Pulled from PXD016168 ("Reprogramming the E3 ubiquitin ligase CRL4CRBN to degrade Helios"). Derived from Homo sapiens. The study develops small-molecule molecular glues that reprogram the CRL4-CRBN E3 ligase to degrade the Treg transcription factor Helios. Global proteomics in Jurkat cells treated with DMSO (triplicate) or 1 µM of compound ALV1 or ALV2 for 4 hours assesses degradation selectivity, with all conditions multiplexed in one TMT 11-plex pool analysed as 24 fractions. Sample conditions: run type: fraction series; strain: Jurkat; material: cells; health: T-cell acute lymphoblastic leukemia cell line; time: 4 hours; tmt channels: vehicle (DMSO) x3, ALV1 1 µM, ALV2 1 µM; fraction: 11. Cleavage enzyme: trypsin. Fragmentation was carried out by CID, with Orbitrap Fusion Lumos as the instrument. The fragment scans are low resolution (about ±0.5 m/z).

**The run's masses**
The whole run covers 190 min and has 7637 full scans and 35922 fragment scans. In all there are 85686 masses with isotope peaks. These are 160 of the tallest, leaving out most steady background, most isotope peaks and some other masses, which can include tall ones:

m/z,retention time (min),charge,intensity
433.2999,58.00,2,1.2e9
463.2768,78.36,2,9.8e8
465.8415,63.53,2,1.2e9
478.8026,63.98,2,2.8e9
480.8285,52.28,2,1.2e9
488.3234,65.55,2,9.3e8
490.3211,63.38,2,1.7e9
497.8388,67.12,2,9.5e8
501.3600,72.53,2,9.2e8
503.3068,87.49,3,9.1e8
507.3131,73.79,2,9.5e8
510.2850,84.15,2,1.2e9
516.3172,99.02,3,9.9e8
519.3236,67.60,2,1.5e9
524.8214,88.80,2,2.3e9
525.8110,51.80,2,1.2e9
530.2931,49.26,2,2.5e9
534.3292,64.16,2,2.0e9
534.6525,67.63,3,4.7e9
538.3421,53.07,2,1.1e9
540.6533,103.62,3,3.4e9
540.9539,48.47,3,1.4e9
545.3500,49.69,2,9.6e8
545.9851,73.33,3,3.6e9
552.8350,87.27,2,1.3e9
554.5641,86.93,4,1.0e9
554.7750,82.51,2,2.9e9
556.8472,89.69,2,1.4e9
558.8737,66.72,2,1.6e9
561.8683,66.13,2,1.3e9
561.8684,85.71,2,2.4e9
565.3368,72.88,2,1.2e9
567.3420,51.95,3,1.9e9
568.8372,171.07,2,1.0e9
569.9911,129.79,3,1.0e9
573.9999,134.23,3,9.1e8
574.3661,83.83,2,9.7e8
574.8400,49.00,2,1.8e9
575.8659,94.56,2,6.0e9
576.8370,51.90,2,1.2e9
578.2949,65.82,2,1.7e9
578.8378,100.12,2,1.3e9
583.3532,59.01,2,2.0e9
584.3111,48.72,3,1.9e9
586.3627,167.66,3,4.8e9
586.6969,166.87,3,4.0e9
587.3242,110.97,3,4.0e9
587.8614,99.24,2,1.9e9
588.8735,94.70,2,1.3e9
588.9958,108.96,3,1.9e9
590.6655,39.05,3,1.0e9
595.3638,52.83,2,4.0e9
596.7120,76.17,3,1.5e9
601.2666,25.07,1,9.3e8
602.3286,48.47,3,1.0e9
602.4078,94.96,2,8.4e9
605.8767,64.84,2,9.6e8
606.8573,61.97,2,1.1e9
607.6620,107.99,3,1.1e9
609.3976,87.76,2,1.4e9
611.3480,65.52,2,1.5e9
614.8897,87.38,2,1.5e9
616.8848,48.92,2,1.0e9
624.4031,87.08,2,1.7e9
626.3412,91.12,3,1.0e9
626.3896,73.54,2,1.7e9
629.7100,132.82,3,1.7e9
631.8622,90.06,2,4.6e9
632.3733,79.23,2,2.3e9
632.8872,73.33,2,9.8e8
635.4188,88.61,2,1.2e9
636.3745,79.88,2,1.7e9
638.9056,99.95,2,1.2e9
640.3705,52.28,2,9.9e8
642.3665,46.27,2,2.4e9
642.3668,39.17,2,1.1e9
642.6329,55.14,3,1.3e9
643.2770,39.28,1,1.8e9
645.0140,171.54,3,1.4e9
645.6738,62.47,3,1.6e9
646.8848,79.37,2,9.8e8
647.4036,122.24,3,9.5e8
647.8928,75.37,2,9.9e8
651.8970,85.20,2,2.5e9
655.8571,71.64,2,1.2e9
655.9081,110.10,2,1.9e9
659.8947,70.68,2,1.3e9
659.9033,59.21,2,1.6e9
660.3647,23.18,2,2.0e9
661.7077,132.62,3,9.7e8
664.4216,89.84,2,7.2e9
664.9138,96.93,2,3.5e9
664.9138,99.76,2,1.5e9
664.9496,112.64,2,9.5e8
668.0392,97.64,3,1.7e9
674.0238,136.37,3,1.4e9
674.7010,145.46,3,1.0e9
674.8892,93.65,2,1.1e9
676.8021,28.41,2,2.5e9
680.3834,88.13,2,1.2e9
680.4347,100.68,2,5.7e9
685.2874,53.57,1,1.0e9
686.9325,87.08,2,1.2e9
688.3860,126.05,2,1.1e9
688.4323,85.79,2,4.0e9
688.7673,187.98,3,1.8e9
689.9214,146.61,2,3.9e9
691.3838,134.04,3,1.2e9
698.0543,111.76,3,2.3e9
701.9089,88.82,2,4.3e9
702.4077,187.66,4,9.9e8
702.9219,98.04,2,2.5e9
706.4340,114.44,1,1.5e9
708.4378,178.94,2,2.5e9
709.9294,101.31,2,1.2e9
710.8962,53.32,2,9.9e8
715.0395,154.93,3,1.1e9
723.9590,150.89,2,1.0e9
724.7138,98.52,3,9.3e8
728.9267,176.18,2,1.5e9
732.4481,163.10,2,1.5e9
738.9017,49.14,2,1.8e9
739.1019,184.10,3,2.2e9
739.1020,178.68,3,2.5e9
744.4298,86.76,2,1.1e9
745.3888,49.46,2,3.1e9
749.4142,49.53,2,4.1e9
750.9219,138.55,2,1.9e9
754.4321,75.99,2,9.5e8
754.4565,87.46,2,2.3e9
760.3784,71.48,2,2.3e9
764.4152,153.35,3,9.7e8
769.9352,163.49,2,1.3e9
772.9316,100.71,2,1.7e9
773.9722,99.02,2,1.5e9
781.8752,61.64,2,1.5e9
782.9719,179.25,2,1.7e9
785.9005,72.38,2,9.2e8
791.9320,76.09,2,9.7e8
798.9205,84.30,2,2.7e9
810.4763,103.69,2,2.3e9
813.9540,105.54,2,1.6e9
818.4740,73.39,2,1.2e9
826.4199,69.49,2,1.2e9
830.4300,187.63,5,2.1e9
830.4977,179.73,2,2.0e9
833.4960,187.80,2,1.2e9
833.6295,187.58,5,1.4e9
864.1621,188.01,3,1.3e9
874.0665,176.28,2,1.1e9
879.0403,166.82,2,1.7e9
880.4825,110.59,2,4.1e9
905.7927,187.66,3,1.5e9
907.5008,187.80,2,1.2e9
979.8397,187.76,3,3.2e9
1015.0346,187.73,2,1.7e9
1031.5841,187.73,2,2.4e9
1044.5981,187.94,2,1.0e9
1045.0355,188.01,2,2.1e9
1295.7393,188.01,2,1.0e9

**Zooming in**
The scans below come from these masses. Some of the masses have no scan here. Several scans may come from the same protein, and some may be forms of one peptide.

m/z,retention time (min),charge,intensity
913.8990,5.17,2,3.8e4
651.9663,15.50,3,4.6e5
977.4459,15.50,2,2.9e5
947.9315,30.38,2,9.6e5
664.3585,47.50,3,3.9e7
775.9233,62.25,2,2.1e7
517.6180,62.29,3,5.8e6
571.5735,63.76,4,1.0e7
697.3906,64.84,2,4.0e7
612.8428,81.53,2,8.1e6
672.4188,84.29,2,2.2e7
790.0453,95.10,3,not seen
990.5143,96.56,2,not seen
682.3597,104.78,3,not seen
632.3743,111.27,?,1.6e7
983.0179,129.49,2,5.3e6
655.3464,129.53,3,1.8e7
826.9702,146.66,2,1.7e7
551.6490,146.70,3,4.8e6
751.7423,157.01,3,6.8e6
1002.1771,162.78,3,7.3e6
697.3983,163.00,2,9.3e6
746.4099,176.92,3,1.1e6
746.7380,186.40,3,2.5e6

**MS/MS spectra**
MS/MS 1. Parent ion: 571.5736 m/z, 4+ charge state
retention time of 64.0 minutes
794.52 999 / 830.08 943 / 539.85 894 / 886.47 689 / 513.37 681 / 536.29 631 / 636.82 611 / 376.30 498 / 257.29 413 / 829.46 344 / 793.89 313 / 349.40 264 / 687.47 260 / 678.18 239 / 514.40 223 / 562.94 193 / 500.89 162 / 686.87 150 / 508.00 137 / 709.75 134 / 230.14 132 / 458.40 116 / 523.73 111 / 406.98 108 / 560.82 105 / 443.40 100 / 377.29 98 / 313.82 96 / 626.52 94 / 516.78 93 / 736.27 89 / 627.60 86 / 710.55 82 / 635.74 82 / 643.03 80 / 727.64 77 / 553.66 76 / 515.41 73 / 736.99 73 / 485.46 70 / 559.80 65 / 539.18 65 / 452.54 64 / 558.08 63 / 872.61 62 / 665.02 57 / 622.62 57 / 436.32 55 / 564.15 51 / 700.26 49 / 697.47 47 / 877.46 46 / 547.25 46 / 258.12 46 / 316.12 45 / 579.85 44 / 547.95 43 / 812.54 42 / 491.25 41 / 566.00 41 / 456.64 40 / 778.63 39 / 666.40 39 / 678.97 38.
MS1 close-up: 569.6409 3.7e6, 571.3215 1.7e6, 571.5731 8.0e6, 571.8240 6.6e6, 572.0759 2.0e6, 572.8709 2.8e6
Best hit: [TMT6plex]-RELQEESGLTVDALHK[TMT6plex] - almost certain, 99%
From: Oxidized purine nucleoside triphosphate hydrolase (NUDT1, P36639)
Peak identities: 376.30 y1+, 513.37 y2+, 257.29 y2++, 626.52 y3+, 313.82 y3++, 697.47 y4+, 349.40 y4++, 812.54 y5+, 406.98 y5++, 635.74 y10++, 443.40 b5++, 508.00 b6++, 579.85 b8++, 686.87 b10++, 736.27 b11++, 793.89 b12++, 829.46 b13++, 886.47 b14++, 636.82 b9++ or b15+++, 377.29 y1+ M+1, 514.40 y2+ M+1

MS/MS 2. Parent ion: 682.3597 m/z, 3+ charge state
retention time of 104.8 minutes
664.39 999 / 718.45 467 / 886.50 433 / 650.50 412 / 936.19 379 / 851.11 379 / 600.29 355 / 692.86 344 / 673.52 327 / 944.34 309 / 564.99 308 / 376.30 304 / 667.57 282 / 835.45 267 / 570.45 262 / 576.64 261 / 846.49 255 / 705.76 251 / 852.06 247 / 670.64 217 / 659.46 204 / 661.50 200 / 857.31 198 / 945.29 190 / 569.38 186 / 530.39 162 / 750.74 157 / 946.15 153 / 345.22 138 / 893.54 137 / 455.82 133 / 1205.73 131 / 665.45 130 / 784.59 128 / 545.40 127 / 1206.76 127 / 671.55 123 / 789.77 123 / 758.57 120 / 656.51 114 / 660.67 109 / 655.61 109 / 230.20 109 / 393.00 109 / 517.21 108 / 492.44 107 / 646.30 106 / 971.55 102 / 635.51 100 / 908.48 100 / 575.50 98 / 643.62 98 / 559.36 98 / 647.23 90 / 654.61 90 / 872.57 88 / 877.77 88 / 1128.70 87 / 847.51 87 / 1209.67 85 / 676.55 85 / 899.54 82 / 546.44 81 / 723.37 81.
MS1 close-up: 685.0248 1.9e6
Best hit: [TMT6plex]-AIGVLTS[Formyl]GGDAQGMNAAVR - more likely than not, 80%
From: ATP-dependent 6-phosphofructokinase, platelet type (PFKP, Q01813) (or a close relative), if the peptide is right
Peak identities: 345.22 y3+, 530.39 y5+, 661.50 y6+, 718.45 y7+, 846.49 y8+, 517.21 y10++, 545.40 y11++, 570.45 b4+, 784.59 b6+, 899.54 b7+, 1128.70 b10+, 564.99 b10++, 600.29 b11++, 664.39 b12++, 692.86 b13++, 758.57 b14++, 851.11 b16++, 886.50 b17++, 936.19 b18++, 655.61 b12-H2O++ or a5+, 676.55 precursor-H2O+++, 847.51 y8+ M+1

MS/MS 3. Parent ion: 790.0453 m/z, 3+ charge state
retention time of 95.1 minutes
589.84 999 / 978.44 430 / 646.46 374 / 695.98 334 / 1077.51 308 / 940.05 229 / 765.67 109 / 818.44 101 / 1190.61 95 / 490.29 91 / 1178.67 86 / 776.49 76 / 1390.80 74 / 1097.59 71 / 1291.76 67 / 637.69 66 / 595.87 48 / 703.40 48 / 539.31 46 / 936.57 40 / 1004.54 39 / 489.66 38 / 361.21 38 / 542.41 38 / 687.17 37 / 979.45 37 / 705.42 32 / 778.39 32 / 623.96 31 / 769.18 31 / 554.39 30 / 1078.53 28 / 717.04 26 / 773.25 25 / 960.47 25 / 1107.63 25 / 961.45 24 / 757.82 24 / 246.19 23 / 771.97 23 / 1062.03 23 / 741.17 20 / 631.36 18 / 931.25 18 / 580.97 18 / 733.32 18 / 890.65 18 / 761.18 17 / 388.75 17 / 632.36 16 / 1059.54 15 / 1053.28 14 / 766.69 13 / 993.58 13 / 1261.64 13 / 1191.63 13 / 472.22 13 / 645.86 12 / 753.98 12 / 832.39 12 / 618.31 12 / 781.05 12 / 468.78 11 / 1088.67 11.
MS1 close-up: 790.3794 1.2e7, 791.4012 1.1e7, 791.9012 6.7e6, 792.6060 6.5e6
Best hit: [TMT6plex]-ALQYAC[Carbamidomethyl]GNALVC[Carbamidomethyl]DNVEDAR - almost certain, 99%
From: Structural maintenance of chromosomes protein 1A (SMC1A, Q14683)
Peak identities: 246.19 y2+, 361.21 y3+, 490.29 y4+, 703.40 y6+, 818.44 y7+, 978.44 y8+, 489.66 y8++, 1077.51 y9+, 539.31 y9++, 1190.61 y10+, 595.87 y10++, 1261.64 y11+, 717.04 y13++, 542.41 b3+, 705.42 b4+, 776.49 b5+, 936.57 b6+, 993.58 b7+, 1107.63 b8+, 1178.67 b9+, 589.84 b9++, 1291.76 b10+, 646.46 b10++, 1390.80 b11+, 695.98 b11++, 940.05 b15++, 1004.54 b16++, 1062.03 b17++, 1097.59 b18++, 960.47 y8-H2O+, 979.45 y8+ M+1, 1078.53 y9+ M+1, 1191.63 y10+ M+1

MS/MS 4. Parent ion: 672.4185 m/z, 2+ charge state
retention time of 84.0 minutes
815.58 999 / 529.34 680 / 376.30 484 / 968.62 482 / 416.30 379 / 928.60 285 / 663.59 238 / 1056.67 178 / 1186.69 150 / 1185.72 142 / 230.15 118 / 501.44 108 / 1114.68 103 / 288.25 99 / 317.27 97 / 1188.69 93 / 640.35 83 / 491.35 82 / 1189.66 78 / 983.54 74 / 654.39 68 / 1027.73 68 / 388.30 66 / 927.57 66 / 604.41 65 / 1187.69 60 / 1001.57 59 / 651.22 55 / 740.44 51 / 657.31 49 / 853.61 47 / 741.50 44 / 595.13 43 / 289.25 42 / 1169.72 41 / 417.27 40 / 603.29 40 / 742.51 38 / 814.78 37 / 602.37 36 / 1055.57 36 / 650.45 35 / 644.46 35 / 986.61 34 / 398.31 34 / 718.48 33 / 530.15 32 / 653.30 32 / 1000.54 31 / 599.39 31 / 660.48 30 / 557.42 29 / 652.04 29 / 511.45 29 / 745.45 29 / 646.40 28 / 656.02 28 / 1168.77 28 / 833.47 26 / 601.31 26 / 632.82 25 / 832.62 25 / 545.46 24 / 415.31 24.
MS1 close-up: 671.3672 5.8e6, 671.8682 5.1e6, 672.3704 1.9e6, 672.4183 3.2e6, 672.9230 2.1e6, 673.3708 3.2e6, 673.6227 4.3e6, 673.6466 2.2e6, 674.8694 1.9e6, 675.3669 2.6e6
Best hit: [TMT6plex]-SVIPNIDK[TMT6plex] - almost certain, 99%
From: A-kinase anchor protein 11 (AKAP11, Q9UKA4)
Peak identities: 376.30 y1+, 491.35 y2+, 604.41 y3+, 718.48 y4+, 815.58 y5+, 928.60 y6+, 1027.73 y7+, 317.27 b1+, 416.30 b2+, 529.34 b3+, 740.44 b5+, 853.61 b6+, 968.62 b7+, 398.31 b2-H2O+, 511.45 b3-H2O+, 388.30 a2+, 501.44 a3+, 663.59 precursor-H2O++, 417.27 b2+ M+1, 530.15 b3+ M+1

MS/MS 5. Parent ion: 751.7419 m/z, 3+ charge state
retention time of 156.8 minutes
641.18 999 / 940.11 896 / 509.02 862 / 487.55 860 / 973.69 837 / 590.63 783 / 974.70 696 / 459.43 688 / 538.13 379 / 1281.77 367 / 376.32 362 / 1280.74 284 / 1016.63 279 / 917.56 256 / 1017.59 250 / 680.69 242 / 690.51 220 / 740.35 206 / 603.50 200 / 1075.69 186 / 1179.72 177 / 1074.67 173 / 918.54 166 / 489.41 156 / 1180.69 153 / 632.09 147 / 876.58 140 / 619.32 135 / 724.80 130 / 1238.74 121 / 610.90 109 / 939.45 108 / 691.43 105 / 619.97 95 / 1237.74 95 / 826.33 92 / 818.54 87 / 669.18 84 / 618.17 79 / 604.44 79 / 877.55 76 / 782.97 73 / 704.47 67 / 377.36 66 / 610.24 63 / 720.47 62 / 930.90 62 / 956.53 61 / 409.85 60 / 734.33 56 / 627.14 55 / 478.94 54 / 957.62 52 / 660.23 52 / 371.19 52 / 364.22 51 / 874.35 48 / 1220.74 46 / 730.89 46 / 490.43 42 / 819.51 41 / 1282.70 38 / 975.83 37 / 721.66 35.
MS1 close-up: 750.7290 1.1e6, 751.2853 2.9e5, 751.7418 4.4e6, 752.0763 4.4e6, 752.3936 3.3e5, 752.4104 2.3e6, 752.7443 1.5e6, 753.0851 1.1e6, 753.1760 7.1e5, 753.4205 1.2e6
Best hit: [TMT6plex]-M[Oxidation]NNVNVVYTPWSNLK[TMT6plex] - almost certain, 99%
From: Coiled-coil domain-containing protein 25 (CCDC25, Q86WR0)
Peak identities: 376.32 y1+, 489.41 y2+, 603.50 y3+, 690.51 y4+, 876.58 y5+, 973.69 y6+, 487.55 y6++, 1074.67 y7+, 538.13 y7++, 1237.74 y8+, 619.32 y8++, 669.18 y9++, 704.47 b4+, 818.54 b5+, 917.56 b6+, 459.43 b6++, 1016.63 b7+, 509.02 b7++, 1179.72 b8+, 590.63 b8++, 1280.74 b9+, 641.18 b9++, 826.33 b12++, 956.53 y6-NH3+, 1220.74 y8-NH3+, 632.09 b9-H2O++, 680.69 b10-H2O++, 939.45 b14++ or y14++, 490.43 y2+ M+1, 604.44 y3+ M+1, 691.43 y4+ M+1, 819.51 b5+ M+1, 877.55 y5+ M+1, 918.54 b6+ M+1, 1180.69 b8+ M+1

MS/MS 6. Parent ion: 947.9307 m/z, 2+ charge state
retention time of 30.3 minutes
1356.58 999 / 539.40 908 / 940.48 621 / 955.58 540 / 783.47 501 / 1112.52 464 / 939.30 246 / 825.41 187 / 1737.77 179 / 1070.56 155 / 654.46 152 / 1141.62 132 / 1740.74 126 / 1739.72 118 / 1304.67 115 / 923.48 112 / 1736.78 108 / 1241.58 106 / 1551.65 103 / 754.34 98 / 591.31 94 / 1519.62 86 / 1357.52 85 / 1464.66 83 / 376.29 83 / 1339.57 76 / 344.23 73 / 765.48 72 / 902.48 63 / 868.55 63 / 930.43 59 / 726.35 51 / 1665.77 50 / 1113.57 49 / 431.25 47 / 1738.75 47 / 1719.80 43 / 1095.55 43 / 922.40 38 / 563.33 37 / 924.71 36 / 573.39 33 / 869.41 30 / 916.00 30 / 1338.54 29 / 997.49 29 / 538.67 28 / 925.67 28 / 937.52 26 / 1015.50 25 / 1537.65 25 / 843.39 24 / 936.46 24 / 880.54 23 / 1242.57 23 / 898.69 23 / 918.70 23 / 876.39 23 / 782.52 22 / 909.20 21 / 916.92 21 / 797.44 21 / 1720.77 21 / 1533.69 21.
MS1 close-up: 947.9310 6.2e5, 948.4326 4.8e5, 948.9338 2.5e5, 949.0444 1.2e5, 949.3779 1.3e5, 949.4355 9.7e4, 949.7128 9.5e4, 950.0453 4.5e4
Best hit: [TMT6plex]-NSC[Carbamidomethyl]YADGDEDYK[TMT6plex] - almost certain, 99%
From: A-kinase anchor protein 11 (AKAP11, Q9UKA4)
Peak identities: 376.29 y1+, 539.40 y2+, 654.46 y3+, 783.47 y4+, 898.69 y5+, 955.58 y6+, 1070.56 y7+, 1141.62 y8+, 1304.67 y9+, 1464.66 y10+, 1551.65 y11+, 344.23 b1+, 431.25 b2+, 591.31 b3+, 754.34 b4+, 825.41 b5+, 940.48 b6+, 997.49 b7+, 1112.52 b8+, 1241.58 b9+, 1356.58 b10+, 1519.62 b11+, 765.48 y4-H2O+, 880.54 y5-H2O+, 937.52 y6-H2O+, 1533.69 y11-H2O+, 573.39 b3-H2O+, 922.40 b6-H2O+, 923.48 b6-NH3+, 1095.55 b8-NH3+, 1338.54 b10-H2O+, 1339.57 b10-NH3+, 563.33 a3+, 726.35 a4+, 797.44 a5+, 939.30 precursor-H2O++, 1113.57 b8+ M+1, 1242.57 b9+ M+1, 1357.52 b10+ M+1

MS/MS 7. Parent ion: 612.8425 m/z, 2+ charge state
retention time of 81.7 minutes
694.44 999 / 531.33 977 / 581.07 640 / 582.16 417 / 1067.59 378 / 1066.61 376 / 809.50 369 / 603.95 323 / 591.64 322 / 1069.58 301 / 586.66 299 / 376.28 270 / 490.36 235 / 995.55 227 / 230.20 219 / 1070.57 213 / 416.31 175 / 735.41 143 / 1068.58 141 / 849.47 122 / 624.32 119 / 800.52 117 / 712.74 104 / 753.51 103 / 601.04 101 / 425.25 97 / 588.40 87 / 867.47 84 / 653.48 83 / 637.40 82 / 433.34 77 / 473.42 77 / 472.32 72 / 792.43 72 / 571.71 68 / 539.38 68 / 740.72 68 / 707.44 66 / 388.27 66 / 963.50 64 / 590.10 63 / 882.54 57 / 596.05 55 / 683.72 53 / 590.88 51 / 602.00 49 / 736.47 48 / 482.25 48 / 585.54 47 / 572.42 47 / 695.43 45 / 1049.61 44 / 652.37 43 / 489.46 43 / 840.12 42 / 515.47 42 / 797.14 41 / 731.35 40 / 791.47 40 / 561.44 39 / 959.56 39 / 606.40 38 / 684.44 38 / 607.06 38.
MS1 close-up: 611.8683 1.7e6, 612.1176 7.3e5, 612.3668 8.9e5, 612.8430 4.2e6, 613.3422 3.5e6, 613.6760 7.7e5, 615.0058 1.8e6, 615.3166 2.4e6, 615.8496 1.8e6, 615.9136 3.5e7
Best hit: [TMT6plex]-WN[Deamidated]GFGGK[TMT6plex] - almost certain, 99%
From: Oxidized purine nucleoside triphosphate hydrolase (NUDT1, P36639)
Peak identities: 376.28 y1+, 433.34 y2+, 490.36 y3+, 637.40 y4+, 694.44 y5+, 809.50 y6+, 416.31 b1+, 531.33 b2+, 588.40 b3+, 735.41 b4+, 849.47 b6+, 472.32 y3-H2O+, 473.42 y3-NH3+, 791.47 y6-H2O+, 388.27 a1+, 707.44 a4+, 603.95 precursor-H2O++, 695.43 y5+ M+1, 736.47 b4+ M+1

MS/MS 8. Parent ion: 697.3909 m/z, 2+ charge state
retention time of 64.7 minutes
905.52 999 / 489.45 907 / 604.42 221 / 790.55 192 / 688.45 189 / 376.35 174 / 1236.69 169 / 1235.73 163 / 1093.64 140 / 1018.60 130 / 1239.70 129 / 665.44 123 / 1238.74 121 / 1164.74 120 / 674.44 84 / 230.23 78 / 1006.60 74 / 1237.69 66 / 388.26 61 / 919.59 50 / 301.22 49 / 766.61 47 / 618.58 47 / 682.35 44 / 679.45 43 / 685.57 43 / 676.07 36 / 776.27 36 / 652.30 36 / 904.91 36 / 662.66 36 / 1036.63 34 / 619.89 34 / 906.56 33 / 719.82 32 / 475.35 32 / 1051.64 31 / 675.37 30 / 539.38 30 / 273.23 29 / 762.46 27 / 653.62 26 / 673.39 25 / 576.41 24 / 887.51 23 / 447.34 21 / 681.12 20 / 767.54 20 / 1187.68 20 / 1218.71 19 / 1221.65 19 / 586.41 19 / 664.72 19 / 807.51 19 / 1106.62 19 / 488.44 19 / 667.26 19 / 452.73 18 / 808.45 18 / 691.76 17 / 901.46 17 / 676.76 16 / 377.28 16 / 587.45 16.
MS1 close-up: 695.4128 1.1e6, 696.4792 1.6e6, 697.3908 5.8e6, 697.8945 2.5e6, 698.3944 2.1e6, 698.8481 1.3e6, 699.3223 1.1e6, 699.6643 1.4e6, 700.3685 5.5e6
Best hit: [TMT6plex]-ASSEWDIK[TMT6plex] - almost certain, 99%
From: A-kinase anchor protein 11 (AKAP11, Q9UKA4)
Peak identities: 376.35 y1+, 489.45 y2+, 790.55 y4+, 919.59 y5+, 1006.60 y6+, 1093.64 y7+, 301.22 b1+, 388.26 b2+, 475.35 b3+, 905.52 b6+, 1018.60 b7+, 887.51 b6-H2O+, 273.23 a1+, 447.34 a3+, 576.41 a4+, 762.46 a5+, 604.42 y3+ or b4+, 688.45 precursor-H2O++, 377.28 y1+ M+1, 906.56 b6+ M+1

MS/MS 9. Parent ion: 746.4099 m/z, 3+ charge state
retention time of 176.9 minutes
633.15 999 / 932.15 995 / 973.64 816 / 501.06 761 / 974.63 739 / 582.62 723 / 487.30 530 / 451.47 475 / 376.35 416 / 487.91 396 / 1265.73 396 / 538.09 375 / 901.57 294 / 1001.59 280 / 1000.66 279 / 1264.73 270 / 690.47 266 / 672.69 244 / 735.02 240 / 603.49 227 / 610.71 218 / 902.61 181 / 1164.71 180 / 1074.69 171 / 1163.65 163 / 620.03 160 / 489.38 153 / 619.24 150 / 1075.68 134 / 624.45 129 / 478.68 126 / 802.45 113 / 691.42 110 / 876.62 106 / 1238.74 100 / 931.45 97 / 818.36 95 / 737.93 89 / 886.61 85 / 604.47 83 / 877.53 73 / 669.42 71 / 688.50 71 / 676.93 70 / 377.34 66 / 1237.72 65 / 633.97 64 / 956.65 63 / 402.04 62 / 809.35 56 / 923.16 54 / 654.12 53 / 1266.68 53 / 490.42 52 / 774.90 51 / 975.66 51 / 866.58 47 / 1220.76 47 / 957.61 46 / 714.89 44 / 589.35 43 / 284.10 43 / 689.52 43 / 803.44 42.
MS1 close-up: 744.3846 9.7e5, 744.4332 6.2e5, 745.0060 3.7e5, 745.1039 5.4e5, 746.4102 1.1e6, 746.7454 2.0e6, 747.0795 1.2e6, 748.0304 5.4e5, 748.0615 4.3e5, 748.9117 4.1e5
Compared with scan 5, the neutral mass is about 16.00 Da lighter. Shared peaks include that scan's y4+, y5+, y6+, y6++, y7+, y7++, y8+ and y8++. Moved by the same mass, divided by the ion's charge: scan 5's b4+ to 688.50, b5+ to 802.45, b6+ to 901.57, b6++ to 451.47, b7+ to 1000.66.
Best hit: [TMT6plex]-MNNVNVVYTPWSNLK[TMT6plex] - almost certain, 99%
From: Coiled-coil domain-containing protein 25 (CCDC25, Q86WR0)
Peak identities: 376.35 y1+, 489.38 y2+, 603.49 y3+, 690.47 y4+, 876.62 y5+, 973.64 y6+, 487.30 y6++, 1074.69 y7+, 538.09 y7++, 1237.72 y8+, 619.24 y8++, 589.35 b3+, 688.50 b4+, 802.45 b5+, 901.57 b6+, 451.47 b6++, 1000.66 b7+, 501.06 b7++, 1163.65 b8+, 582.62 b8++, 1264.73 b9+, 633.15 b9++, 818.36 b12++, 931.45 b14++, 956.65 y6-NH3+, 1220.76 y8-NH3+, 377.34 y1+ M+1, 490.42 y2+ M+1, 604.47 y3+ M+1, 691.42 y4+ M+1, 803.44 b5+ M+1, 877.53 y5+ M+1, 902.61 b6+ M+1, 957.61 y6-NH3+ M+1, 1075.68 y7+ M+1

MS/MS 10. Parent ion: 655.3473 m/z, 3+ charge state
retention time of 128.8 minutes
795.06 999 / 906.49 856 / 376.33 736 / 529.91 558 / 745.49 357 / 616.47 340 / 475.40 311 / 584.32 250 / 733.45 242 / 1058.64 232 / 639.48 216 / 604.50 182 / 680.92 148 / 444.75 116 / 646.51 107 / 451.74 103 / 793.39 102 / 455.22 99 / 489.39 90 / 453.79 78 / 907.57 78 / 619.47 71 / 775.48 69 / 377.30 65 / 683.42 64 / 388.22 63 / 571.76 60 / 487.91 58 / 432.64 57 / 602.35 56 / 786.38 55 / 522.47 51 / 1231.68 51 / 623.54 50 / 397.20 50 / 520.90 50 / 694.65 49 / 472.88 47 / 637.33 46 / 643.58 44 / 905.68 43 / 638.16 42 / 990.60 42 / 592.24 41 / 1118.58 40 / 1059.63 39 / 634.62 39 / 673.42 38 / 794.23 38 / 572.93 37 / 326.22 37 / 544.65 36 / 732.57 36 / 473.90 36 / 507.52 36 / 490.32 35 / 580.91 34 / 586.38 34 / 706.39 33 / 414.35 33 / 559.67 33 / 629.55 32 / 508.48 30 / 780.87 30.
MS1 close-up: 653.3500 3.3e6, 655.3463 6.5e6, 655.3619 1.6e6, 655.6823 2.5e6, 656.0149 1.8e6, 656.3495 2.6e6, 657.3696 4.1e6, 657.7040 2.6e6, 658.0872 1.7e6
Best hit: [TMT6plex]-C[Carbamidomethyl]AMNSLPDIEEVK[TMT6plex] - almost certain, 99%
From: Interferon regulatory factor 2 (IRF2, P14316) (or a close relative)
Peak identities: 376.33 y1+, 475.40 y2+, 604.50 y3+, 733.45 y4+, 1058.64 y7+, 529.91 y7++, 592.24 b3+, 706.39 b4+, 793.39 b5+, 906.49 b6+, 453.79 b6++, 1118.58 b8+, 1231.68 b9+, 616.47 b9++, 680.92 b10++, 745.49 b11++, 795.06 b12++, 775.48 b5-H2O+, 444.75 b6-H2O++, 377.30 y1+ M+1, 794.23 b5+ M+1, 907.57 b6+ M+1, 1059.63 y7+ M+1

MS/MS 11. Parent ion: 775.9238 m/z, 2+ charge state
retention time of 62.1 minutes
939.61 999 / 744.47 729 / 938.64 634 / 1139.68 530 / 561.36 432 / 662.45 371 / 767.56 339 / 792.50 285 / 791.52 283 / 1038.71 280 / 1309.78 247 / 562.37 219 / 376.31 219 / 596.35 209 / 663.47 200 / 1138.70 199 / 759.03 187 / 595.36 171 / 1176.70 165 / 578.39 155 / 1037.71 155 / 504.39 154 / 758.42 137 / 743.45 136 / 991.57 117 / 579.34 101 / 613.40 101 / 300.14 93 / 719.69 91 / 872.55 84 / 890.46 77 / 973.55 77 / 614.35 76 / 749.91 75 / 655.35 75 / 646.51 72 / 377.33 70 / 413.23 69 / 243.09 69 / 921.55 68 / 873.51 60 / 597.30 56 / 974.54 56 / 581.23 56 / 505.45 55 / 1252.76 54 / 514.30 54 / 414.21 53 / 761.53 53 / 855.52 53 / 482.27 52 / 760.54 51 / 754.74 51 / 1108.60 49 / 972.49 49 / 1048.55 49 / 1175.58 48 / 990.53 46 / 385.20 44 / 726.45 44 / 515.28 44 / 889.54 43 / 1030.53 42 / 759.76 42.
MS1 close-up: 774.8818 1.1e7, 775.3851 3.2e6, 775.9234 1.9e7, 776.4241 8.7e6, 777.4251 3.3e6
Best hit: NQGLTVFETGQK[TMT6plex] - almost certain, 99%
From: Pre-mRNA-processing factor 17 (CDC40, O60508)
Peak identities: 376.31 y1+, 504.39 y2+, 561.36 y3+, 662.45 y4+, 791.52 y5+, 938.64 y6+, 1037.71 y7+, 1138.70 y8+, 243.09 b2+, 300.14 b3+, 413.23 b4+, 514.30 b5+, 613.40 b6+, 760.54 b7+, 889.54 b8+, 990.53 b9+, 1175.58 b11+, 921.55 y6-NH3+, 595.36 b6-H2O+, 596.35 b6-NH3+, 743.45 b7-NH3+, 872.55 b8-NH3+, 972.49 b9-H2O+, 973.55 b9-NH3+, 1030.53 b10-NH3+, 385.20 a4+, 377.33 y1+ M+1, 505.45 y2+ M+1, 597.30 b6-NH3+ M+1, 663.47 y4+ M+1, 873.51 b8-NH3+ M+1, 974.54 b9-NH3+ M+1

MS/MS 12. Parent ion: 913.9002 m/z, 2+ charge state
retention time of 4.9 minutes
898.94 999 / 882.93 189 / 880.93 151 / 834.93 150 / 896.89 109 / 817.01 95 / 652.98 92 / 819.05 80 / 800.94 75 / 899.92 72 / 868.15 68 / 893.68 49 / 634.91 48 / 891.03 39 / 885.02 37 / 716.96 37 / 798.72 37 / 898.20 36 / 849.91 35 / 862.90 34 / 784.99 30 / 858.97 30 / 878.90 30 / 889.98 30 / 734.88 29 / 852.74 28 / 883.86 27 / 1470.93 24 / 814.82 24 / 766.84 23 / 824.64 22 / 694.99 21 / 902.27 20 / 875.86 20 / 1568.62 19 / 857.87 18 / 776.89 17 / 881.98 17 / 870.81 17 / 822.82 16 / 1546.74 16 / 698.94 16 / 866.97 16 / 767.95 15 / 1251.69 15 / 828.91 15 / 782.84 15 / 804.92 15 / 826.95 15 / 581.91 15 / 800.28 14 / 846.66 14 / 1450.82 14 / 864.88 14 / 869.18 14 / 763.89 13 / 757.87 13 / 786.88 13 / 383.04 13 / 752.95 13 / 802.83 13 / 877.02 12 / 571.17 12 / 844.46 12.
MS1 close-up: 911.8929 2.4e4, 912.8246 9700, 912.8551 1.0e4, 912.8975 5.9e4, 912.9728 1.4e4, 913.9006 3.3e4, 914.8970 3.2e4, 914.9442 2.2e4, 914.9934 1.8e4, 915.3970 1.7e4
Best hit: unassigned

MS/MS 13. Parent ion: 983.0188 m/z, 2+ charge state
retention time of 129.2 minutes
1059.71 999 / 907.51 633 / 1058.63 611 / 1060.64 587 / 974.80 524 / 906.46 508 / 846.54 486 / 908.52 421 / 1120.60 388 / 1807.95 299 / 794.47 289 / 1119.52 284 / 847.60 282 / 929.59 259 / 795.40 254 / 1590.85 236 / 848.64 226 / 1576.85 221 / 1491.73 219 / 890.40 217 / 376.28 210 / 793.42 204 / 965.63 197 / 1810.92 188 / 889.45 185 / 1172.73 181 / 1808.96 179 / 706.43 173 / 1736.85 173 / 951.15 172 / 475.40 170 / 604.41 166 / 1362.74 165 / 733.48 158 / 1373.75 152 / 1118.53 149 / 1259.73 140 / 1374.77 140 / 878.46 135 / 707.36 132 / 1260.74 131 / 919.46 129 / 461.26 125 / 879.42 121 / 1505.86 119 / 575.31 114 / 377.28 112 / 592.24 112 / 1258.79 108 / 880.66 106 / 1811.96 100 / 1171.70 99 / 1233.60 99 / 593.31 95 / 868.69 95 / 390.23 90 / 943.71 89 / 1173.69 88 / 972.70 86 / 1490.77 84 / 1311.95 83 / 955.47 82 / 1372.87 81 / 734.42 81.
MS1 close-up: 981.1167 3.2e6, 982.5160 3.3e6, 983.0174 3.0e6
Best hit: [TMT6plex]-C[Carbamidomethyl]AMNSLPDIEEVK[TMT6plex] via the M+1 peak - highly likely, 95%; [TMT6plex]-C[Carbamidomethyl]AMN[Deamidated]SLPDIEEVK[TMT6plex] - less likely, 5%
From: Interferon regulatory factor 2 (IRF2, P14316) (or a close relative)
Peak identities, assuming the first: 376.28 y1+, 475.40 y2+, 604.41 y3+, 733.48 y4+, 846.54 y5+, 1058.63 y7+, 1171.70 y8+, 1258.79 y9+, 1372.87 y10+, 390.23 b1+, 461.26 b2+, 592.24 b3+, 706.43 b4+, 793.42 b5+, 906.46 b6+, 1118.53 b8+, 575.31 b3-NH3+, 889.45 b6-NH3+, 878.46 a6+, 734.42 y4+ M+1, 847.60 y5+ M+1

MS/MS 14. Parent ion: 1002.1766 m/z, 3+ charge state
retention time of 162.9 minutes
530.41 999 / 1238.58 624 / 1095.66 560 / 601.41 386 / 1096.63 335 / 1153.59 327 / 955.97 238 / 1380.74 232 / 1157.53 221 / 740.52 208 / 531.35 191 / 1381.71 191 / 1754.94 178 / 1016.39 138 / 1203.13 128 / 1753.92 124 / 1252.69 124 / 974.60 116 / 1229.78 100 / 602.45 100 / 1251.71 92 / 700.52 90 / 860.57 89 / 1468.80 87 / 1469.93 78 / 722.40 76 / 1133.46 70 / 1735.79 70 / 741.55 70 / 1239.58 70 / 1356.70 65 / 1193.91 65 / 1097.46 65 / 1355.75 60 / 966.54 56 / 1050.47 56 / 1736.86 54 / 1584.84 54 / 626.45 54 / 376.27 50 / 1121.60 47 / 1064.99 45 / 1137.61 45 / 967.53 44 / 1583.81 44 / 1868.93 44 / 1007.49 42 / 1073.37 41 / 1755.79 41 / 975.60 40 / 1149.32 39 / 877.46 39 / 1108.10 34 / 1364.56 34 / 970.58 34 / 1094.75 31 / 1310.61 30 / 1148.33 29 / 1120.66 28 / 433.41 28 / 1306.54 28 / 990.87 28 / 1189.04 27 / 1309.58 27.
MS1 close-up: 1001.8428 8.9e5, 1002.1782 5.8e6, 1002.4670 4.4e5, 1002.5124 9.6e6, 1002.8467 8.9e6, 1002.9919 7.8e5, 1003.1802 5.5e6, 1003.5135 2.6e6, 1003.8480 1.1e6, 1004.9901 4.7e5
Best hit: [TMT6plex]-LGPENPEEPYLDGINYNC[Carbamidomethyl]VAPGK[TMT6plex] - almost certain, 99%
From: Structural maintenance of chromosomes protein 1A (SMC1A, Q14683)
Peak identities: 376.27 y1+, 433.41 y2+, 530.41 y3+, 601.41 y4+, 700.52 y5+, 860.57 y6+, 974.60 y7+, 1137.61 y8+, 1251.71 y9+, 955.97 y15++, 626.45 b4+, 740.52 b5+, 966.54 b7+, 1095.66 b8+, 1355.75 b10+, 1468.80 b11+, 1583.81 b12+, 1753.92 b14+, 877.46 b14++, 1016.39 b16++, 1238.58 b20++, 1120.66 y8-NH3+, 722.40 b5-H2O+, 531.35 y3+ M+1, 602.45 y4+ M+1, 741.55 b5+ M+1, 967.53 b7+ M+1, 975.60 y7+ M+1, 1096.63 b8+ M+1, 1469.93 b11+ M+1

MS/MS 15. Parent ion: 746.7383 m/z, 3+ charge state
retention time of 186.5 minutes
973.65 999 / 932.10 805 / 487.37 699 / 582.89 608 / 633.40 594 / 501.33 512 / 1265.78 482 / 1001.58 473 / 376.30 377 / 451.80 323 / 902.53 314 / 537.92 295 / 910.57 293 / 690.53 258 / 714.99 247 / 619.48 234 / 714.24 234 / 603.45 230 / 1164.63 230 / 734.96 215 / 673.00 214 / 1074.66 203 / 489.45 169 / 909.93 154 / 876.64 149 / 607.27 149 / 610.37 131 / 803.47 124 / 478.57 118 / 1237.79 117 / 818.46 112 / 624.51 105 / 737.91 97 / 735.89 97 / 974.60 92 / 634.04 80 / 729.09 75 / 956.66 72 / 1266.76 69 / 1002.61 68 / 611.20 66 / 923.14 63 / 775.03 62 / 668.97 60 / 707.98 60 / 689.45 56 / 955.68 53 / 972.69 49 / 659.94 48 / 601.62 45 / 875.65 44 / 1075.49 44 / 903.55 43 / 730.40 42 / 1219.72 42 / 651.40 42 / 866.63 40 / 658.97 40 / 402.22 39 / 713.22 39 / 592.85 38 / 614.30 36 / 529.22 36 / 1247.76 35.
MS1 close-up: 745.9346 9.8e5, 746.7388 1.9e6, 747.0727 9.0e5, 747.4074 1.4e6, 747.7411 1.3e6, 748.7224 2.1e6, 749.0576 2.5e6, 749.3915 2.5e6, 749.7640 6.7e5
Best hit: [TMT6plex]-MNN[Deamidated]VNVVYTPWSNLK[TMT6plex] - about even, 40%; [TMT6plex]-MN[Deamidated]NVNVVYTPWSNLK[TMT6plex] - less likely, 35%; [TMT6plex]-MNNVN[Deamidated]VVYTPWSNLK[TMT6plex] - less likely, 20%
From: Coiled-coil domain-containing protein 25 (CCDC25, Q86WR0)
Peak identities, assuming the first: 376.30 y1+, 489.45 y2+, 603.45 y3+, 690.53 y4+, 876.64 y5+, 973.65 y6+, 487.37 y6++, 1074.66 y7+, 537.92 y7++, 1237.79 y8+, 619.48 y8++, 668.97 y9++, 689.45 b4+, 803.47 b5+, 902.53 b6+, 451.80 b6++, 1001.58 b7+, 501.33 b7++, 1164.63 b8+, 582.89 b8++, 1265.78 b9+, 633.40 b9++, 775.03 b11++, 818.46 b12++, 875.65 b13++, 932.10 b14++, 955.68 y6-H2O+, 956.66 y6-NH3+, 1219.72 y8-H2O+, 610.37 y8-H2O++, 659.94 y9-H2O++, 1247.76 b9-H2O+, 624.51 b9-H2O++, 673.00 b10-H2O++, 866.63 b13-H2O++, 923.14 b14-H2O++, 903.55 b6+ M+1, 974.60 y6+ M+1, 1002.61 b7+ M+1, 1075.49 y7+ M+1, 1266.76 b9+ M+1

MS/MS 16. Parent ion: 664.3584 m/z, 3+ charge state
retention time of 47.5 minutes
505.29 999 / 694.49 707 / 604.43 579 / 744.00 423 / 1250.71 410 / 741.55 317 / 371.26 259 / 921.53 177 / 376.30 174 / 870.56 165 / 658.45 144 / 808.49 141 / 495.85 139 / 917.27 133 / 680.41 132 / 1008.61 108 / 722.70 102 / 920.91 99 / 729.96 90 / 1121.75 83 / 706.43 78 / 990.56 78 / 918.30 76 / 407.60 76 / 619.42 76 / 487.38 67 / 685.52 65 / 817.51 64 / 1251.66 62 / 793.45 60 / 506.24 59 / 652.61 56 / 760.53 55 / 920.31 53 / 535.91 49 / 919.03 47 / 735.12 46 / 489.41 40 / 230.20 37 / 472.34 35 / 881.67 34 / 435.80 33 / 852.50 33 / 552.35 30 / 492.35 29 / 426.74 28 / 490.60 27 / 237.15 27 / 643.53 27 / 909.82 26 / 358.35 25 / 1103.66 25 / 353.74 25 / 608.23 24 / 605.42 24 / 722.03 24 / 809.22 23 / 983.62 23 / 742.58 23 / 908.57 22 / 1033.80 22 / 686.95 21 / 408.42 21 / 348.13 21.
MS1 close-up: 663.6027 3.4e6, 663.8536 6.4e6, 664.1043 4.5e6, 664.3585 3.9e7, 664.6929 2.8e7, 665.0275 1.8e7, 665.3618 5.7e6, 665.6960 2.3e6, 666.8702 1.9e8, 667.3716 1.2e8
Best hit: [TMT6plex]-QNFSSQSLEHVEK[TMT6plex] - almost certain, 99%
From: DNA excision repair protein ERCC-6-like (ERCC6L, Q2NKX8)
Peak identities: 376.30 y1+, 604.43 y3+, 741.55 y4+, 371.26 y4++, 870.56 y5+, 435.80 y5++, 983.62 y6+, 492.35 y6++, 535.91 y7++, 643.53 y9++, 686.95 y10++, 760.53 y11++, 817.51 y12++, 472.34 b2+, 619.42 b3+, 706.43 b4+, 793.45 b5+, 921.53 b6+, 1008.61 b7+, 1121.75 b8+, 1250.71 b9+, 694.49 b10++, 744.00 b11++, 487.38 y2-H2O+, 852.50 y5-H2O+, 990.56 b7-H2O+, 495.85 b7-H2O++, 1103.66 b8-H2O+, 552.35 b8-H2O++, 808.49 b12++ or y12-H2O++, 658.45 precursor-H2O+++, 605.42 y3+ M+1, 742.58 y4+ M+1, 1251.66 b9+ M+1

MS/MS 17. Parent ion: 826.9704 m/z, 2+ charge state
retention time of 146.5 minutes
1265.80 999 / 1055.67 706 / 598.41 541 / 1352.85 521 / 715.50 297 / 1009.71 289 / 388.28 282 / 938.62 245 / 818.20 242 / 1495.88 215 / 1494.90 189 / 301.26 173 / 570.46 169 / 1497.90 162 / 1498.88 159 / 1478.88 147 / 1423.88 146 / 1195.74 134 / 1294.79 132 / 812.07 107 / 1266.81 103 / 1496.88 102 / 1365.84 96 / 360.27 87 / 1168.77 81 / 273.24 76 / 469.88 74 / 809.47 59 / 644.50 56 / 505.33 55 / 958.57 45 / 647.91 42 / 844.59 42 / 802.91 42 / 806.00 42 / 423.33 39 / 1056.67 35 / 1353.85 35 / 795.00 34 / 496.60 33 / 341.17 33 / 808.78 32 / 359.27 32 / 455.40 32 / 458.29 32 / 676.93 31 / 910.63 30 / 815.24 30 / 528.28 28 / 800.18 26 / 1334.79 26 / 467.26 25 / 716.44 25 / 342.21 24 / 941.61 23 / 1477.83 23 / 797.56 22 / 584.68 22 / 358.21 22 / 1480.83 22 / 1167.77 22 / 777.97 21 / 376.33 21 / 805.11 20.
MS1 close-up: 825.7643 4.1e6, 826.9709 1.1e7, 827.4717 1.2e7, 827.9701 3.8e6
Best hit: [TMT6plex]-ASPLPNEAWVALR - almost certain, 99%
From: F-box/LRR-repeat protein 8 (FBXL8, Q96CD0)
Peak identities: 359.27 y3+, 458.29 y4+, 644.50 y5+, 715.50 y6+, 358.21 y6++, 844.59 y7+, 958.57 y8+, 1055.67 y9+, 1168.77 y10+, 1265.80 y11+, 1352.85 y12+, 676.93 y12++, 301.26 b1+, 388.28 b2+, 598.41 b4+, 809.47 b6+, 938.62 b7+, 1009.71 b8+, 1195.74 b9+, 1294.79 b10+, 1365.84 b11+, 1478.88 b12+, 941.61 y8-NH3+, 1334.79 y12-H2O+, 467.26 b3-H2O+, 273.24 a1+, 360.27 a2+, 570.46 a4+, 910.63 a7+, 1167.77 a9+, 818.20 precursor-H2O++, 716.44 y6+ M+1, 1056.67 y9+ M+1, 1266.81 y11+ M+1, 1353.85 y12+ M+1

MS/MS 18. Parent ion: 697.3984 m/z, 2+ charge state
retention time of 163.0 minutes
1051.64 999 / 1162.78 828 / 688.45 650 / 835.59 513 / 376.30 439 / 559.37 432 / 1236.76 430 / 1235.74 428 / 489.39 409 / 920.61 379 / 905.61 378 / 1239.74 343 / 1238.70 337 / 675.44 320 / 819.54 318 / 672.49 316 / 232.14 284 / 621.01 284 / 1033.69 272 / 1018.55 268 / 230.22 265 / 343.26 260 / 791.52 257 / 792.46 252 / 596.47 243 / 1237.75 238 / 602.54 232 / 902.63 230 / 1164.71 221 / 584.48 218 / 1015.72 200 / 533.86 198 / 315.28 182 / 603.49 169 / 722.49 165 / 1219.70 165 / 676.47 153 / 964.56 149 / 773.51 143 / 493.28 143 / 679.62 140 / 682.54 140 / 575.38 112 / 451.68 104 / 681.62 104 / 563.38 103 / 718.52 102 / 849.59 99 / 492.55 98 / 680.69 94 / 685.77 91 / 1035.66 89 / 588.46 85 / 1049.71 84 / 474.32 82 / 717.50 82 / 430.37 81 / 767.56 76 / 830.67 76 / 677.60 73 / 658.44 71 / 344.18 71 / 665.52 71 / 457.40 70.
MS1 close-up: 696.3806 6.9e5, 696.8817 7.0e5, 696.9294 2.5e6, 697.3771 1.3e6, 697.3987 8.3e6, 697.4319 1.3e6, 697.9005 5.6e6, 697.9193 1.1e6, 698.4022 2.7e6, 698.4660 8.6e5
Best hit: [TMT6plex]-ISELFTLEGR - almost certain, 99%
From: DNA polymerase epsilon catalytic subunit A (POLE, Q07864)
Peak identities: 232.14 y2+, 474.32 y4+, 575.38 y5+, 722.49 y6+, 835.59 y7+, 964.56 y8+, 1051.64 y9+, 430.37 b2+, 559.37 b3+, 672.49 b4+, 819.54 b5+, 920.61 b6+, 1033.69 b7+, 1162.78 b8+, 1219.70 b9+, 457.40 y4-NH3+, 902.63 b6-H2O+, 1015.72 b7-H2O+, 315.28 a1+, 791.52 a5+, 343.26 b1+ or y3-H2O+, 688.45 precursor-H2O++

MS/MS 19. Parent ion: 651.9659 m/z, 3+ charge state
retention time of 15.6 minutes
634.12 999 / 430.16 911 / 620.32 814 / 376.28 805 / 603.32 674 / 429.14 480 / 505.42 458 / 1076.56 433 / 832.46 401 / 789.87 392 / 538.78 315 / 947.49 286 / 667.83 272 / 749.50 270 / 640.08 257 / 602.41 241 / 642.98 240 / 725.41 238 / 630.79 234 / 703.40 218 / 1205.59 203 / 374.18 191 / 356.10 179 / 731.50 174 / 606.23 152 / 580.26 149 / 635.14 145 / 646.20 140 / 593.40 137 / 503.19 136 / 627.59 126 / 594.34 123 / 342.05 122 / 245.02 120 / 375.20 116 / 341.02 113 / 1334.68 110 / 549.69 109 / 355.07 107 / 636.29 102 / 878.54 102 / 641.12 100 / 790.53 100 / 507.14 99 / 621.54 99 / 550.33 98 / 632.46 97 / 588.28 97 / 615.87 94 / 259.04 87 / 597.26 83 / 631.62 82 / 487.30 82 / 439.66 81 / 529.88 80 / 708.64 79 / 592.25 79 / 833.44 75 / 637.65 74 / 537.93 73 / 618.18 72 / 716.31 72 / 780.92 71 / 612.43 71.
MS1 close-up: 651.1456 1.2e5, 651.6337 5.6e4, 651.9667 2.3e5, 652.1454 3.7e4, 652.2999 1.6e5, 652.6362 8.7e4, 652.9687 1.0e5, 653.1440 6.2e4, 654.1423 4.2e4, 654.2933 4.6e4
Best hit: [TMT6plex]-QDTEEDEEEDEK[TMT6plex] - almost certain, 99%
From: Nuclear migration protein nudC (NUDC, Q9Y266)
Peak identities: 376.28 y1+, 505.42 y2+, 620.32 y3+, 749.50 y4+, 878.54 y5+, 703.40 b4+, 832.46 b5+, 947.49 b6+, 1076.56 b7+, 538.78 b7++, 1205.59 b8+, 603.32 b8++, 1334.68 b9+, 667.83 b9++, 725.41 b10++, 789.87 b11++, 602.41 y3-H2O+, 731.50 y4-H2O+, 529.88 b7-H2O++, 716.31 b10-H2O++, 780.92 b11-H2O++, 646.20 precursor-H2O+++, 833.44 b5+ M+1

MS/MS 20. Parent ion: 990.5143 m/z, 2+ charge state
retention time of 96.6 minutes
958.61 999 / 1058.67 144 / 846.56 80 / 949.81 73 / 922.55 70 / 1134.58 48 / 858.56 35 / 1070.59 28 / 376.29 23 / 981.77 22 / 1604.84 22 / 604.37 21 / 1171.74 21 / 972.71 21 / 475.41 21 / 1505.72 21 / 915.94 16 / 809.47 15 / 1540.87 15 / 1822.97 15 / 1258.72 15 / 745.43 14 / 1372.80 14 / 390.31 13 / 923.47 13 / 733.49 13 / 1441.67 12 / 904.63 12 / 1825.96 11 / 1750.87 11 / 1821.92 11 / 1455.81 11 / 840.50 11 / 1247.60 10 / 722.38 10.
Compared with scan 10, this peptide measures about 15.99 Da heavier. Shared peaks include that scan's y1+, y2+, y3+, y4+ and y7+. Shifted by that mass: that scan's b4+ to 722.38, b6+ to 922.55, b8+ to 1134.58.
Best hit: [TMT6plex]-C[Carbamidomethyl]AM[Oxidation]NSLPDIEEVK[TMT6plex] - almost certain, 99%
From: Interferon regulatory factor 2 (IRF2, P14316) (or a close relative)
Peak identities: 376.29 y1+, 475.41 y2+, 604.37 y3+, 733.49 y4+, 846.56 y5+, 1058.67 y7+, 1171.74 y8+, 390.31 b1+, 722.38 b4+, 922.55 b6+, 1134.58 b8+, 1505.72 b11+, 1604.84 b12+, 981.77 precursor-H2O++, 923.47 b6+ M+1

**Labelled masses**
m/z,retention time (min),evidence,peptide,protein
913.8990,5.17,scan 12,unknown,-
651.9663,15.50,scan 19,[TMT6plex]-QDTEEDEEEDEK[TMT6plex],NUDC
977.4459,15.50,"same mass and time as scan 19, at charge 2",[TMT6plex]-QDTEEDEEEDEK[TMT6plex],NUDC
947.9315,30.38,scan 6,[TMT6plex]-NSC[Carbamidomethyl]YADGDEDYK[TMT6plex],AKAP11
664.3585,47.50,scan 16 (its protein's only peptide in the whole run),[TMT6plex]-QNFSSQSLEHVEK[TMT6plex],ERCC6L (rests on one peptide)
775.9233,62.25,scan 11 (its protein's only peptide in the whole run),NQGLTVFETGQK[TMT6plex],CDC40 (rests on one peptide)
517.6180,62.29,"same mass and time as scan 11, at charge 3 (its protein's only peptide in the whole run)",NQGLTVFETGQK[TMT6plex],CDC40 (rests on one peptide)
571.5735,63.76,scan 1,[TMT6plex]-RELQEESGLTVDALHK[TMT6plex],NUDT1
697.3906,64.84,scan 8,[TMT6plex]-ASSEWDIK[TMT6plex],AKAP11
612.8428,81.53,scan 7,[TMT6plex]-WN[Deamidated]GFGGK[TMT6plex],NUDT1
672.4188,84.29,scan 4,[TMT6plex]-SVIPNIDK[TMT6plex],AKAP11
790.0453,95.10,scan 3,[TMT6plex]-ALQYAC[Carbamidomethyl]GNALVC[Carbamidomethyl]DNVEDAR,SMC1A
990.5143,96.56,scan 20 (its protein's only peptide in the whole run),[TMT6plex]-C[Carbamidomethyl]AM[Oxidation]NSLPDIEEVK[TMT6plex],IRF2 (or a close relative) (rests on one peptide)
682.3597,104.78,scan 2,[TMT6plex]-AIGVLTS[Formyl]GGDAQGMNAAVR (uncertain),"PFKP (or a close relative), if the peptide is right"
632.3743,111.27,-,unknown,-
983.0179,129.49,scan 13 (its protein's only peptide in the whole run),[TMT6plex]-C[Carbamidomethyl]AMNSLPDIEEVK[TMT6plex] via the M+1 peak,IRF2 (or a close relative) (rests on one peptide)
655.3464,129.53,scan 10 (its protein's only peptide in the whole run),[TMT6plex]-C[Carbamidomethyl]AMNSLPDIEEVK[TMT6plex],IRF2 (or a close relative) (rests on one peptide)
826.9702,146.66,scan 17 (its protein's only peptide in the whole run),[TMT6plex]-ASPLPNEAWVALR,FBXL8 (rests on one peptide)
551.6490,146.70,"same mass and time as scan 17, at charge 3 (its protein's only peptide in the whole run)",[TMT6plex]-ASPLPNEAWVALR,FBXL8 (rests on one peptide)
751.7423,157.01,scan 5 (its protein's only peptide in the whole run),[TMT6plex]-M[Oxidation]NNVNVVYTPWSNLK[TMT6plex],CCDC25 (rests on one peptide)
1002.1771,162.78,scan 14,[TMT6plex]-LGPENPEEPYLDGINYNC[Carbamidomethyl]VAPGK[TMT6plex],SMC1A
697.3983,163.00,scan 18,[TMT6plex]-ISELFTLEGR,POLE
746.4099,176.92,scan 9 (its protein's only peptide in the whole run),[TMT6plex]-MNNVNVVYTPWSNLK[TMT6plex],CCDC25 (rests on one peptide)
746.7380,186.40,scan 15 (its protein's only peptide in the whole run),[TMT6plex]-MNN[Deamidated]VNVVYTPWSNLK[TMT6plex] (site uncertain),CCDC25 (rests on one peptide)

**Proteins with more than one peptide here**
- Scans 1 and 7: 2 peptides of Oxidized purine nucleoside triphosphate hydrolase (NUDT1, P36639). These scans cover residues 32-38 and 51-66 of its 156 residues.
- Scans 3 and 14: 2 peptides of Structural maintenance of chromosomes protein 1A (SMC1A, Q14683). These scans cover residues 608-626 and 1098-1120 of its 1233 residues.
- Scans 4, 6 and 8: 3 peptides of A-kinase anchor protein 11 (AKAP11, Q9UKA4). These scans cover residues 956-963, 1111-1118 and 1288-1299 of its 1901 residues.